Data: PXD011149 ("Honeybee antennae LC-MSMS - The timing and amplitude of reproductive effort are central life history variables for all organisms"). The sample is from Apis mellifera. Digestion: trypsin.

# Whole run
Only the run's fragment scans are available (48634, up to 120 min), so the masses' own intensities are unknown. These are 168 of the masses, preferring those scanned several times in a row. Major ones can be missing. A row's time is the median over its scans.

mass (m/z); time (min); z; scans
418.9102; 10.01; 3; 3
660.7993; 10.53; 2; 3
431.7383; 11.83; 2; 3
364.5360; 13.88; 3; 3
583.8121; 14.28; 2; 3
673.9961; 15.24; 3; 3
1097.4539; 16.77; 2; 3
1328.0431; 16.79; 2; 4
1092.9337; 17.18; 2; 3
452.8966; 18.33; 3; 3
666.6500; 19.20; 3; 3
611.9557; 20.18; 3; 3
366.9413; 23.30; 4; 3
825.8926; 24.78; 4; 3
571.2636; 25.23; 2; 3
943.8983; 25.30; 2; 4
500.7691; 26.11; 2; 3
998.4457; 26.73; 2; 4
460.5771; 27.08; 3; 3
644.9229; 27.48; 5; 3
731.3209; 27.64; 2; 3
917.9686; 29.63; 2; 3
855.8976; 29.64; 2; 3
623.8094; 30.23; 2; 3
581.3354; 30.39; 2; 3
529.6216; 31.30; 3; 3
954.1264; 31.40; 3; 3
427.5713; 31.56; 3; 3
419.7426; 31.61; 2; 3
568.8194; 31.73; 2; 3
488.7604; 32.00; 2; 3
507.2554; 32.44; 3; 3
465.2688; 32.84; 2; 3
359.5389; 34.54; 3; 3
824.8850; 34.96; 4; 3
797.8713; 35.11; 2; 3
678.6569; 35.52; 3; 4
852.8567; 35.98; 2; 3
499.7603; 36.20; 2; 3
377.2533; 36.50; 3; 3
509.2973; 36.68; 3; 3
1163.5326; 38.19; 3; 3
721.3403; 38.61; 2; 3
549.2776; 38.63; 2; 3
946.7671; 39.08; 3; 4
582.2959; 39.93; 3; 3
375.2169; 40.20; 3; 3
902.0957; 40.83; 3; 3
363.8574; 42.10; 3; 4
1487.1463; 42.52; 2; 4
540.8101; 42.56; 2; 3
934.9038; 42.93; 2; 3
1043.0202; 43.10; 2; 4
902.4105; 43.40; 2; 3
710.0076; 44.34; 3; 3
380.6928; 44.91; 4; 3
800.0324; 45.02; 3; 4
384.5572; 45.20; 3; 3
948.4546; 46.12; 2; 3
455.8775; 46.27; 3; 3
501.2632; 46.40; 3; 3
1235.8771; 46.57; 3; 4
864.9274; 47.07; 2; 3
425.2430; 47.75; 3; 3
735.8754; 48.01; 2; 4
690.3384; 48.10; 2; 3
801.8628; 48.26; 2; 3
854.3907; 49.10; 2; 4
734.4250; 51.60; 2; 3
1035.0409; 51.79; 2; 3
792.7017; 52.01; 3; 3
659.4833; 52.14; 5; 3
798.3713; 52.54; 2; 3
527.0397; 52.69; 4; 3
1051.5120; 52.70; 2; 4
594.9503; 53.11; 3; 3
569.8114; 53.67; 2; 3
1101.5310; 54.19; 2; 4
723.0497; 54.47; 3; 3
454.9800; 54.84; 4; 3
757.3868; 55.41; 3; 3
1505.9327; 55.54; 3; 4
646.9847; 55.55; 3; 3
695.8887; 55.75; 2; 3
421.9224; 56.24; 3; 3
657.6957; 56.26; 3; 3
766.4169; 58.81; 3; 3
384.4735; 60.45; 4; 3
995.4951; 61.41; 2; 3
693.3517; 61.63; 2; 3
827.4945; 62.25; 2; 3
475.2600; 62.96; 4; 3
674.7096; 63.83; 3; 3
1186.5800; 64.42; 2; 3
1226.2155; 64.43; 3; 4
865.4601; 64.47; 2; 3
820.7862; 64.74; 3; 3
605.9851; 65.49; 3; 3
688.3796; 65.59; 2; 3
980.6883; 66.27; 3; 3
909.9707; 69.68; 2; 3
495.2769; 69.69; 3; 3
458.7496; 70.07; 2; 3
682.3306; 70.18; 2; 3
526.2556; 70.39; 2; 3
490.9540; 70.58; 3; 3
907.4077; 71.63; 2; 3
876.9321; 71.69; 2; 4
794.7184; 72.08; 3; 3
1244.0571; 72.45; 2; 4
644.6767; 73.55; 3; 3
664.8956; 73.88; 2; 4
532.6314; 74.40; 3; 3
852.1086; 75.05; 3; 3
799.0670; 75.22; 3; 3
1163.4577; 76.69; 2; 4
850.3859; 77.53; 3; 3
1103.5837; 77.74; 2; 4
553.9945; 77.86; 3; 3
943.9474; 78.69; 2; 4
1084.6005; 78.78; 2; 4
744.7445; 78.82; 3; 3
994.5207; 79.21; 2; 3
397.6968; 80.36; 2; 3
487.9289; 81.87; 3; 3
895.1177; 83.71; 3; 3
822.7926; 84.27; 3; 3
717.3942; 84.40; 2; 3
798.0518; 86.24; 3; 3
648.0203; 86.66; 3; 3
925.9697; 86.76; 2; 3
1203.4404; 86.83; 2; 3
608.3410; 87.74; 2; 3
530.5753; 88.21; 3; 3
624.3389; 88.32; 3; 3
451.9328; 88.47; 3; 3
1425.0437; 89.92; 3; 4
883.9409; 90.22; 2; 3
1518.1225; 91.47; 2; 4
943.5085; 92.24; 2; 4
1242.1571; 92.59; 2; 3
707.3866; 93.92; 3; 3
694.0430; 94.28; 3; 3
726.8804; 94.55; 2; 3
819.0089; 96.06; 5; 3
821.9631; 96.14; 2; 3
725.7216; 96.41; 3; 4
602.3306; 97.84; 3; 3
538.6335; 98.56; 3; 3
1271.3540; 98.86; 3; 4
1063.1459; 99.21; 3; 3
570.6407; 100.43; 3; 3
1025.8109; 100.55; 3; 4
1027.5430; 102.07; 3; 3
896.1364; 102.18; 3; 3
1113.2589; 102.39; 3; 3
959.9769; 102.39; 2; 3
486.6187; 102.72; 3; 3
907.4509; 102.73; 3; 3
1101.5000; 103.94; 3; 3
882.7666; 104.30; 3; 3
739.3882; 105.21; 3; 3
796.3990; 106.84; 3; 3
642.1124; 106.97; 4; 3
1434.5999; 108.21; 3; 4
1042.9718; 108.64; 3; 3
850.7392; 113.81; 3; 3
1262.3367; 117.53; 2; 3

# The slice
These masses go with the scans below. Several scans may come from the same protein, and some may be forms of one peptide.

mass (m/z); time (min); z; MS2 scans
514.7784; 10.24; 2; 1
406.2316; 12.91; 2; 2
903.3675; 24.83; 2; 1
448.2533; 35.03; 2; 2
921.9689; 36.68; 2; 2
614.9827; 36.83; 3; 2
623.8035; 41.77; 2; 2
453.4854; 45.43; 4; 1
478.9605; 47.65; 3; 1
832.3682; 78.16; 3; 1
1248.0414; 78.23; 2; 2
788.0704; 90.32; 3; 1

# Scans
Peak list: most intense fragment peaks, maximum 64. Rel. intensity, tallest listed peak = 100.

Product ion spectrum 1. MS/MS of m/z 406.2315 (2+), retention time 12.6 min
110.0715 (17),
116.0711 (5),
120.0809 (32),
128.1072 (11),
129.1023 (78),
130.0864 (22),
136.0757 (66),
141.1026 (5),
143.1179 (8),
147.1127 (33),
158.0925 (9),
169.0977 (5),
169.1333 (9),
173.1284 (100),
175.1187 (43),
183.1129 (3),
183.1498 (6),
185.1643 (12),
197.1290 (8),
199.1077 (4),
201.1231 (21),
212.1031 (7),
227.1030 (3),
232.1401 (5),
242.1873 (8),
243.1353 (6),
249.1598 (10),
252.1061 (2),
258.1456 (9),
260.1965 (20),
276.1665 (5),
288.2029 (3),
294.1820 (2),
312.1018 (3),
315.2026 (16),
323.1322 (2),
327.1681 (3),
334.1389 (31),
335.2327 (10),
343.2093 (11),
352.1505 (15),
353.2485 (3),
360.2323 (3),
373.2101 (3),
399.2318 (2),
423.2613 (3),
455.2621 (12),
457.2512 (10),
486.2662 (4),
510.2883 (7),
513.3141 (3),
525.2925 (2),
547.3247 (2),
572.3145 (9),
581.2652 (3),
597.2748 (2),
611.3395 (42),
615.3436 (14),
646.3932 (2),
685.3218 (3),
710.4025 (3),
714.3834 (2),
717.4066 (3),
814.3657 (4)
Putative peptide: TVTSYIK (confident)
Fragment ions:
147.1127 y1+
260.1965 y2+
423.2613 y3+
510.2883 y4+
611.3395 y5+
710.4025 y6+
201.1231 b2+
129.1023 y1-H2O+
130.0864 y1-NH3+
242.1873 y2-H2O+
183.1129 b2-H2O+
173.1284 a2+
334.1389 internal-TSY-H2O
352.1505 internal-TSY
136.0757 imm Y

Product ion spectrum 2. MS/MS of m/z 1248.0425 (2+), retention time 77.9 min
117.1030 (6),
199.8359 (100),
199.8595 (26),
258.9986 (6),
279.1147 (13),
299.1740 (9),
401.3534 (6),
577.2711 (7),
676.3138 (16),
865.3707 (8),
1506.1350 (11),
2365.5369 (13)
Putative peptide: FMVQALVAQDNDDEENPDMWK (possible)
Fragment ions:
676.3138 y5+
279.1147 b2+
577.2711 b5+

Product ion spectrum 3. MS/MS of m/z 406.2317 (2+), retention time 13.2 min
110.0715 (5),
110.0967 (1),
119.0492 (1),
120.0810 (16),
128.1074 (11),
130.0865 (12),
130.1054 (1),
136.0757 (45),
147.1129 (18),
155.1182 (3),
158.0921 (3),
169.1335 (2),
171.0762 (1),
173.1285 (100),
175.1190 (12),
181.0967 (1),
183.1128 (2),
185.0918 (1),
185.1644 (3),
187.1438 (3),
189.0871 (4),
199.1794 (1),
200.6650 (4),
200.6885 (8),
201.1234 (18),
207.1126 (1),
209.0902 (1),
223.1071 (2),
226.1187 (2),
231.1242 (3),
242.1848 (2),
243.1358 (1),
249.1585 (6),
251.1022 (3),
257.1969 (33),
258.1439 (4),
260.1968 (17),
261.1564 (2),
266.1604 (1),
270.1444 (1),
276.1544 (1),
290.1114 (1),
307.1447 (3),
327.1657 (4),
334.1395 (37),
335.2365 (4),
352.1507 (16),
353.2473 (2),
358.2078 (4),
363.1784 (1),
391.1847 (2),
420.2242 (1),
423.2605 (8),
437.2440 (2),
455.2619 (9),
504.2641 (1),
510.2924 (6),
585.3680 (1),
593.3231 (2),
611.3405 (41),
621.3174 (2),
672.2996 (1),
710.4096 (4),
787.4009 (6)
The same precursor as scan 1. Recurring here: scan 1's b2+, y1+, y2+, y3+, y4+, y5+ and y6+.
Putative peptide: TVTSYIK (confident)
Fragment ions:
147.1129 y1+
260.1968 y2+
423.2605 y3+
510.2924 y4+
611.3405 y5+
710.4096 y6+
201.1234 b2+
130.0865 y1-NH3+
242.1848 y2-H2O+
183.1128 b2-H2O+
173.1285 a2+
171.0762 internal-TS-H2O
189.0871 internal-TS
223.1071 internal-SY-CO
251.1022 internal-SY
334.1395 internal-TSY-H2O
352.1507 internal-TSY
136.0757 imm Y

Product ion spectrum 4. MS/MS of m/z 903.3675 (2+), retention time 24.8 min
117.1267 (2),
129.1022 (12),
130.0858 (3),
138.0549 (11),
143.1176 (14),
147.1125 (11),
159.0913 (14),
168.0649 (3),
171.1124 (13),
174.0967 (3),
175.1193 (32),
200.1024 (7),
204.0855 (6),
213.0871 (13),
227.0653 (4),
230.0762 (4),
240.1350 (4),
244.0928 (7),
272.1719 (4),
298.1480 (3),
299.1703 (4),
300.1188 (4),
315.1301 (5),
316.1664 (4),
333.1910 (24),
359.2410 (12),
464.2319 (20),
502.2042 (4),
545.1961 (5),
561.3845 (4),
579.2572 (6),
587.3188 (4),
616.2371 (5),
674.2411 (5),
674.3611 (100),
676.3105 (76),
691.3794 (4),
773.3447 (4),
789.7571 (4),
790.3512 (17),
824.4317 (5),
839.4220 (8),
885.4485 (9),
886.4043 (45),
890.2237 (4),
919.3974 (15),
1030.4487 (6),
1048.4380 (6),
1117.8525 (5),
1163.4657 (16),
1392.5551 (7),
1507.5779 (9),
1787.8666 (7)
Putative peptide: VAQDNDDEENPDMWK (confident)
Fragment ions:
147.1125 y1+
333.1910 y2+
464.2319 y3+
579.2572 y4+
676.3105 y5+
790.3512 y6+
919.3974 y7+
1048.4380 y8+
1163.4657 y9+
171.1124 b2+
299.1703 b3+
129.1022 y1-H2O+
130.0858 y1-NH3+
316.1664 y2-NH3+
143.1176 a2+
200.1024 internal-AQ
213.0871 internal-PD
230.0762 internal-DN
244.0928 internal-QD
315.1301 internal-AQD
159.0913 imm W

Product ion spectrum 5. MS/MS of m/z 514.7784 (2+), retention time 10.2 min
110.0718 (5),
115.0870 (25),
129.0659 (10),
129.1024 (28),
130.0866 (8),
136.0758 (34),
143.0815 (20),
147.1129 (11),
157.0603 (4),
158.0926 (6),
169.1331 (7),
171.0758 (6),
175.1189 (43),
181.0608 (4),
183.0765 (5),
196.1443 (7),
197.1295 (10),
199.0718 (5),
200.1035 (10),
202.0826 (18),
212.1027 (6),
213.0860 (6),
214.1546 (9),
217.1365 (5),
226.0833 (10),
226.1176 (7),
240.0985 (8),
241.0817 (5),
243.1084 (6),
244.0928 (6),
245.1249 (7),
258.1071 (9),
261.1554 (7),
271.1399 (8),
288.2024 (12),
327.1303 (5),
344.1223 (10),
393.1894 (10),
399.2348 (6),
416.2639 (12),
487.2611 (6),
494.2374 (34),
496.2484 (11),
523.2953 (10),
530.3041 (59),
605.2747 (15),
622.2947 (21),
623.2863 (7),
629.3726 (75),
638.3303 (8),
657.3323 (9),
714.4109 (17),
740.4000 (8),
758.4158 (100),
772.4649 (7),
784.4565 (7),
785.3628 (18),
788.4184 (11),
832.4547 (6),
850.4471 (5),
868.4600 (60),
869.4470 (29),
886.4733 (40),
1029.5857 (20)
Putative peptide: AAQEVNQLR (confident)
Fragment ions:
175.1189 y1+
288.2024 y2+
416.2639 y3+
530.3041 y4+
629.3726 y5+
758.4158 y6+
886.4733 y7+
143.0815 b2+
271.1399 b3+
158.0926 y1-NH3+
399.2348 y3-NH3+
740.4000 y6-H2O+
868.4600 y7-H2O+
869.4470 y7-NH3+
115.0870 a2+
200.1035 internal-AQ
240.0985 internal-QE-H2O
243.1084 internal-NQ
258.1071 internal-QE
Probably mixed in: ENYQTMSR [z=2] - b2+ 244.0928, y3+ 393.1894, y4+ 494.2374, y5+ 622.2947, y6+ 785.3628

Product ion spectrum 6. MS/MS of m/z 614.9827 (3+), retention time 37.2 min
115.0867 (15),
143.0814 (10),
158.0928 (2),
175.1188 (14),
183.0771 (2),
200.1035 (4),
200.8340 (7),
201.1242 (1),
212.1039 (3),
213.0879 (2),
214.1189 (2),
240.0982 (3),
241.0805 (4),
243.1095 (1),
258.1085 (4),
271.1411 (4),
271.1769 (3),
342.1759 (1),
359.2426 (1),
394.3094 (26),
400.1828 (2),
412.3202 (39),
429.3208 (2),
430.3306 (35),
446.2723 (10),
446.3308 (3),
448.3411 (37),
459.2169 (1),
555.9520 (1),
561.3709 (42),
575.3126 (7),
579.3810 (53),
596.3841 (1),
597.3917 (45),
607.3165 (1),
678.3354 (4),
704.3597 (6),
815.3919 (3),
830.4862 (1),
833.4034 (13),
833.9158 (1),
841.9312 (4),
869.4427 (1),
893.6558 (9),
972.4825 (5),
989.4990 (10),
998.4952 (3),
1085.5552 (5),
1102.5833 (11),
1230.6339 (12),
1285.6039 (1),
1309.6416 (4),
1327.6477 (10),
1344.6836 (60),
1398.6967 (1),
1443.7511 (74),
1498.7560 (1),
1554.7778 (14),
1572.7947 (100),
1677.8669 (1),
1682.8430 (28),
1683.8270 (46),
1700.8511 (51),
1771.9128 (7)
Compared with scan 5, this peptide measures about 814.38 Da heavier. Recurring here: scan 5's b2+, b3+ and y1+. Shifted by that mass: scan 5's y2+ to 1102.5833 (y9+ here), y3+ to 1230.6339 (y10+ here), y4+ to 1344.6836 (y11+ here), y5+ to 1443.7511 (y12+ here), y6+ to 1572.7947 (y13+ here).
Putative peptide: AAQEVNQLREEESALR (confident)
Fragment ions:
175.1188 y1+
359.2426 y3+
446.2723 y4+
575.3126 y5+
704.3597 y6+
833.4034 y7+
989.4990 y8+
1102.5833 y9+
1230.6339 y10+
1344.6836 y11+
1443.7511 y12+
1572.7947 y13+
1700.8511 y14+
1771.9128 y15+
143.0814 b2+
271.1411 b3+
400.1828 b4+
158.0928 y1-NH3+
271.1769 y2-NH3+
815.3919 y7-H2O+
972.4825 y8-NH3+
1085.5552 y9-NH3+
607.3165 y10-NH3++
1327.6477 y11-NH3+
1554.7778 y13-H2O+
1682.8430 y14-H2O+
1683.8270 y14-NH3+
841.9312 y14-H2O++
115.0867 a2+
200.1035 internal-AQ
214.1189 internal-VN
240.0982 internal-QE-H2O
243.1095 internal-NQ
258.1085 internal-QE
342.1759 internal-VNQ

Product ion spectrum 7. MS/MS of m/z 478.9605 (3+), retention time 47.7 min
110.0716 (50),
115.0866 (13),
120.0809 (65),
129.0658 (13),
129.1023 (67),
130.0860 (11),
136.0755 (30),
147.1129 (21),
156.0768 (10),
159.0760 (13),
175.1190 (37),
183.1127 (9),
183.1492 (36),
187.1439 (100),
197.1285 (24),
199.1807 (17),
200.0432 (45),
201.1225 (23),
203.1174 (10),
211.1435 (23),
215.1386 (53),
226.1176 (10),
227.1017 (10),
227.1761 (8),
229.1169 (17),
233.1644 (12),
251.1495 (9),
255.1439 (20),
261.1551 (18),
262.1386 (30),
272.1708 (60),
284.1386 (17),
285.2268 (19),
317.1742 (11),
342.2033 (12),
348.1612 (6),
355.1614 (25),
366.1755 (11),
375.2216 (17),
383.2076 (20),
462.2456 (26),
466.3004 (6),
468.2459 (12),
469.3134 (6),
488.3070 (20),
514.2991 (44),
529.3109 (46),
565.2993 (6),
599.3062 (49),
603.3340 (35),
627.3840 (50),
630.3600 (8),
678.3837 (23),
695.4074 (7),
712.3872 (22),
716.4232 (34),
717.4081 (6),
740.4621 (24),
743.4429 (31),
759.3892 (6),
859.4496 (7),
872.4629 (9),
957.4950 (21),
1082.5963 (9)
Putative peptide: VKPEQILIIEPR (probable)
Fragment ions:
175.1190 y1+
272.1708 y2+
514.2991 y4+
627.3840 y5+
740.4621 y6+
695.4074 b6+
255.1439 y2-NH3+
383.2076 y3-H2O+
211.1435 b2-NH3+
565.2993 b5-NH3+
678.3837 b6-NH3+
355.1614 internal-PEQ
468.2459 internal-PEQI

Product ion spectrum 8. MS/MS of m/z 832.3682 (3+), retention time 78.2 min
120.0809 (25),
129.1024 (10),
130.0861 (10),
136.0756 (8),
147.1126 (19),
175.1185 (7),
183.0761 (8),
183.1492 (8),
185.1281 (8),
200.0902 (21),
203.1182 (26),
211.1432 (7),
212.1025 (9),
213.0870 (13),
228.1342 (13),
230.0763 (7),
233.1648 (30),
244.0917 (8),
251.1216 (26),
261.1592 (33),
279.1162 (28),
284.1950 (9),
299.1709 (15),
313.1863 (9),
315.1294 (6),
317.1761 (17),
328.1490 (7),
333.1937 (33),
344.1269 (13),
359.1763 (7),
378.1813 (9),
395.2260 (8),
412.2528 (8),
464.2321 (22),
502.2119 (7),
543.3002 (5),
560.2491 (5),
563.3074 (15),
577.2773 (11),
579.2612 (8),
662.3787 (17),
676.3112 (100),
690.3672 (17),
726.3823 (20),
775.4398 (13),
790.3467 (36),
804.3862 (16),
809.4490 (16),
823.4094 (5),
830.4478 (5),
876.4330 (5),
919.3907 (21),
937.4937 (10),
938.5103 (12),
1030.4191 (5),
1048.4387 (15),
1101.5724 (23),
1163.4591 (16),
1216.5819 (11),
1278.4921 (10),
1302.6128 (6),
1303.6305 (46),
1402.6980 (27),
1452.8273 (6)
Against scan 4, this peptide measures about 689.36 Da heavier. Shared peaks include that scan's y2+, y3+, y4+, y5+, y6+, y7+, y8+ and y9+.
Putative peptide: FMVQALVAQDNDDEENPDMWK (confident)
Fragment ions:
147.1126 y1+
333.1937 y2+
464.2321 y3+
579.2612 y4+
676.3112 y5+
790.3467 y6+
919.3907 y7+
1048.4387 y8+
1163.4591 y9+
1278.4921 y10+
279.1162 b2+
378.1813 b3+
577.2773 b5+
690.3672 b6+
129.1024 y1-H2O+
130.0861 y1-NH3+
1030.4191 y8-H2O+
560.2491 b5-NH3+
251.1216 a2+
185.1281 internal-AL
212.1025 internal-NP
213.0870 internal-PD
228.1342 internal-VQ
230.0763 internal-DN
244.0917 internal-QD
284.1950 internal-ALV
299.1709 internal-VQA
313.1863 internal-QAL
315.1294 internal-AQD
344.1269 internal-PDM
359.1763 internal-MVQ
412.2528 internal-VQAL
120.0809 imm F

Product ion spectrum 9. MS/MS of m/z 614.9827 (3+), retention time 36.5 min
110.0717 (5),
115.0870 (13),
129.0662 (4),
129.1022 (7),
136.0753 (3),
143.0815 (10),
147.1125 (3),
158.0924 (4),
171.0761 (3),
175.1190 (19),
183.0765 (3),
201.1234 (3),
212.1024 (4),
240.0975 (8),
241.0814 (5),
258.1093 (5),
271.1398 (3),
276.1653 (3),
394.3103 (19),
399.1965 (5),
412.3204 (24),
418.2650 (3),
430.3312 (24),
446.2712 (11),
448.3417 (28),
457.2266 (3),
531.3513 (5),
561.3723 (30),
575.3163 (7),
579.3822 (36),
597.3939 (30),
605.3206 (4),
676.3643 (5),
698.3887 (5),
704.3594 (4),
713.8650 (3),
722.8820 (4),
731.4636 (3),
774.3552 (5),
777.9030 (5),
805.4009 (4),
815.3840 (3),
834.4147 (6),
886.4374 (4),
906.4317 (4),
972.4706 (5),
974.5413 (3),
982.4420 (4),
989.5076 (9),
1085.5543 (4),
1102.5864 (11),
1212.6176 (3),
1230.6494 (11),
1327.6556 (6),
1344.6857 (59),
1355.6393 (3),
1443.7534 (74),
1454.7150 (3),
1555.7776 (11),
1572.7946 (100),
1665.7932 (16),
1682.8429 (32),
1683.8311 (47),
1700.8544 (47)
Same precursor as scan 6. Recurring here: that scan's y6+, y8+, y9+, y10+, y11+, y12+, y13+ and y14+.
Putative peptide: AAQEVNQLREEESALR (confident)
Fragment ions:
175.1190 y1+
446.2712 y4+
575.3163 y5+
704.3594 y6+
989.5076 y8+
1102.5864 y9+
1230.6494 y10+
1344.6857 y11+
1443.7534 y12+
1572.7946 y13+
1700.8544 y14+
143.0815 b2+
271.1398 b3+
158.0924 y1-NH3+
815.3840 y7-H2O+
972.4706 y8-NH3+
1085.5543 y9-NH3+
1327.6556 y11-NH3+
713.8650 y12-NH3++
1555.7776 y13-NH3+
777.9030 y13-H2O++
1682.8429 y14-H2O+
1683.8311 y14-NH3+
115.0870 a2+
240.0975 internal-QE-H2O
258.1093 internal-QE

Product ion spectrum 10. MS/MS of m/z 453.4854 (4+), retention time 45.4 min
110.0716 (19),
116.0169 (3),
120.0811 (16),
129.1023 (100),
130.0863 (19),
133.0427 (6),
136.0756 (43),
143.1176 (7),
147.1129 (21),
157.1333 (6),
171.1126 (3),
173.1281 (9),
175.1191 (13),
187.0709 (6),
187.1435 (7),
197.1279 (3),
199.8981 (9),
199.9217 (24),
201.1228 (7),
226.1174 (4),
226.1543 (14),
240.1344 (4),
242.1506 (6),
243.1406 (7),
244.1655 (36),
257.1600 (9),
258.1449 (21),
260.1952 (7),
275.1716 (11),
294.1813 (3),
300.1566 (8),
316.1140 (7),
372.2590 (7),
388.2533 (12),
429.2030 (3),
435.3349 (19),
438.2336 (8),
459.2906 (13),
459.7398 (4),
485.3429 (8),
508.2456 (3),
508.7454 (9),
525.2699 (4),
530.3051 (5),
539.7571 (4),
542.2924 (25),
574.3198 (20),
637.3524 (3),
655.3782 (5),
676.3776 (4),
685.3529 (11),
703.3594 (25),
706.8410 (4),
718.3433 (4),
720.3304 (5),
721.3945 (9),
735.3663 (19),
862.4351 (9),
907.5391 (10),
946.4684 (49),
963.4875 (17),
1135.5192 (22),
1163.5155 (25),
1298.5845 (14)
Putative peptide: RYC(+57.02)VRPNC(+57.02)GYLKPK (confident)
Fragment ions:
147.1129 y1+
244.1655 y2+
372.2590 y3+
485.3429 y4+
735.3663 b5+
946.4684 b7+
1163.5155 b9+
720.3304 b11++
129.1023 y1-H2O+
130.0863 y1-NH3+
226.1543 y2-H2O+
718.3433 b5-NH3+
1135.5192 a9+
133.0427 imm C(cam)
136.0756 imm Y
Probably mixed in: NKLEGLEDALQK [z=3] - y2+ 275.1716, y3+ 388.2533, y4+ 459.2906, b5+ 542.2924, y5+ 574.3198, b6+ 655.3782, y6+ 703.3594

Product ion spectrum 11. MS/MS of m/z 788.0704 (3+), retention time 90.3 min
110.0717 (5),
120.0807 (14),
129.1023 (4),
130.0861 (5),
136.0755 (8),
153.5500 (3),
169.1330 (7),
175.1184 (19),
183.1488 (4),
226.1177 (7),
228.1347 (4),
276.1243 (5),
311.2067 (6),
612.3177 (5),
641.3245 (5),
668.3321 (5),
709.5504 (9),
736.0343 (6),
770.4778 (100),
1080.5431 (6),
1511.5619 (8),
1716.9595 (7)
Putative peptide: no peptide assigned

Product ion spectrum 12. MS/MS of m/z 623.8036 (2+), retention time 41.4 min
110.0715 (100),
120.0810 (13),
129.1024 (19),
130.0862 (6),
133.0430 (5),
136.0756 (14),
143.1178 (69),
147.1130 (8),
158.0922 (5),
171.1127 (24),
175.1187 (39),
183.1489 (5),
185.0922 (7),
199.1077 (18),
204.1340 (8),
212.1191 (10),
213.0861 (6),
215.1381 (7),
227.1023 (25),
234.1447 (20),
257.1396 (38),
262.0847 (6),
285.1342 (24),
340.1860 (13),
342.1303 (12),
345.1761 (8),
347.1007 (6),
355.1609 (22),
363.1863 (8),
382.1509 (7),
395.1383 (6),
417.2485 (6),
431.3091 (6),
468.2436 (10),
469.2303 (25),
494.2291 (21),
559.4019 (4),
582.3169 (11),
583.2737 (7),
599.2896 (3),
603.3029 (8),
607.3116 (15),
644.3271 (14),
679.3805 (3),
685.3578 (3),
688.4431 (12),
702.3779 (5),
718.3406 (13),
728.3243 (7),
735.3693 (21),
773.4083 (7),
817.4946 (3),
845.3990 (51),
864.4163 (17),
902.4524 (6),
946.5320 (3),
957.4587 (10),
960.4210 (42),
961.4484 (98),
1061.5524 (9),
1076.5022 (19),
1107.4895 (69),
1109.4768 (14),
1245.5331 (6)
Putative peptide: GIDPEQLMESK (confident)
Fragment ions:
147.1130 y1+
234.1447 y2+
363.1863 y3+
494.2291 y4+
607.3116 y5+
735.3693 y6+
864.4163 y7+
1076.5022 y9+
171.1127 b2+
129.1024 y1-H2O+
130.0862 y1-NH3+
345.1761 y3-H2O+
718.3406 y6-NH3+
143.1178 a2+
342.1303 internal-DPE
355.1609 internal-PEQ
468.2436 internal-PEQL
599.2896 internal-PEQLM
728.3243 internal-PEQLME

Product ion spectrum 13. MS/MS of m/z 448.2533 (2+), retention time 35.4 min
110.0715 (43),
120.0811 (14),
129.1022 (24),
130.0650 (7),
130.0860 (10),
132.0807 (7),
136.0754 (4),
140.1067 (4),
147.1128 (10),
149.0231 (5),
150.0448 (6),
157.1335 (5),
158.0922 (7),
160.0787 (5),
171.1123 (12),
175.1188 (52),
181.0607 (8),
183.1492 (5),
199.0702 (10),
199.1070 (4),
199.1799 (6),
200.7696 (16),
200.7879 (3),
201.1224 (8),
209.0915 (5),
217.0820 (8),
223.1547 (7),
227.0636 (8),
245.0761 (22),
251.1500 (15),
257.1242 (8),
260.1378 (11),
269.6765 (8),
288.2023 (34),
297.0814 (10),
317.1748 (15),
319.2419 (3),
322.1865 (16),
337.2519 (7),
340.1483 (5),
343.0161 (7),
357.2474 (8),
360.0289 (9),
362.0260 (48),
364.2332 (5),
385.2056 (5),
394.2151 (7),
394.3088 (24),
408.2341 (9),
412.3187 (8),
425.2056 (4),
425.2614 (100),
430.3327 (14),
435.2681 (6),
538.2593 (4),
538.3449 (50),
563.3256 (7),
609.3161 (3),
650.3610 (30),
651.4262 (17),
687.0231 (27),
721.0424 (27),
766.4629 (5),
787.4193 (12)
Putative peptide: EDLLHLR (confident)
Fragment ions:
175.1188 y1+
288.2023 y2+
425.2614 y3+
538.3449 y4+
269.6765 y4++
651.4262 y5+
766.4629 y6+
245.0761 b2+
158.0922 y1-NH3+
408.2341 y3-NH3+
227.0636 b2-H2O+
340.1483 b3-H2O+
217.0820 a2+
223.1547 internal-LH-CO
251.1500 internal-LH
364.2332 internal-LLH
110.0715 imm H

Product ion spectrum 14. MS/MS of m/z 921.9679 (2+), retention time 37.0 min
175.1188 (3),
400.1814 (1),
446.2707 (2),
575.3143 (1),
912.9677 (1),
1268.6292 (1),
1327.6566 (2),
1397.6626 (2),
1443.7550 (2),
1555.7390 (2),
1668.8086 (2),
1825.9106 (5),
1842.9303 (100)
The same neutral mass as scan 6, at another charge and at about the same time. Shared peaks include scan 6's b4+, y1+, y4+, y5+ and y12+.
Putative peptide: AAQEVNQLREEESALR (probable)
Fragment ions:
175.1188 y1+
446.2707 y4+
575.3143 y5+
1443.7550 y12+
400.1814 b4+
1268.6292 b11+
1397.6626 b12+
1555.7390 b14+
1668.8086 b15+
1327.6566 y11-NH3+
912.9677 prec-H2O++
1842.9303 prec+

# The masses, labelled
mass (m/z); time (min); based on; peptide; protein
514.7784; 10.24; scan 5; AAQEVNQLR; Vesicle-associated membrane protein-associated protein B (A0A7M7R435)
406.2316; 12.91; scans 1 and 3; TVTSYIK; Vesicle-associated membrane protein-associated protein B (A0A7M7R435)
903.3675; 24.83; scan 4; VAQDNDDEENPDMWK; Vesicle-associated membrane protein-associated protein B (A0A7M7R435)
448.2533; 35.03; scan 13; EDLLHLR; Vesicle-associated membrane protein-associated protein B (A0A7M7R435)
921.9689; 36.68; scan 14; AAQEVNQLREEESALR; Vesicle-associated membrane protein-associated protein B (A0A7M7R435)
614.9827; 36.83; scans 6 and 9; AAQEVNQLREEESALR; Vesicle-associated membrane protein-associated protein B (A0A7M7R435)
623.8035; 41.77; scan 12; GIDPEQLMESK; Vesicle-associated membrane protein-associated protein B (A0A7M7R435)
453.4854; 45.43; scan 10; RYC(+57.02)VRPNC(+57.02)GYLKPK; Vesicle-associated membrane protein-associated protein B (A0A7M7R435)
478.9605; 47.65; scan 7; VKPEQILIIEPR; Vesicle-associated membrane protein-associated protein B (A0A7M7R435)
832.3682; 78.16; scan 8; FMVQALVAQDNDDEENPDMWK; Vesicle-associated membrane protein-associated protein B (A0A7M7R435)
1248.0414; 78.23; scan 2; FMVQALVAQDNDDEENPDMWK (uncertain); Vesicle-associated membrane protein-associated protein B (A0A7M7R435), if the peptide is right
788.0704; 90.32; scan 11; unassigned; -

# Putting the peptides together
- Scans 1, 3, 4, 5, 6, 7, 8, 9, 10, 12, 13 and 14: 9 peptides of Vesicle-associated membrane protein-associated protein B (409934, A0A7M7R435). These scans cover residues 2-13, 26-32, 52-65, 89-120, 173-188 and 196-202 of its 249 residues. Scan 2 may belong here too.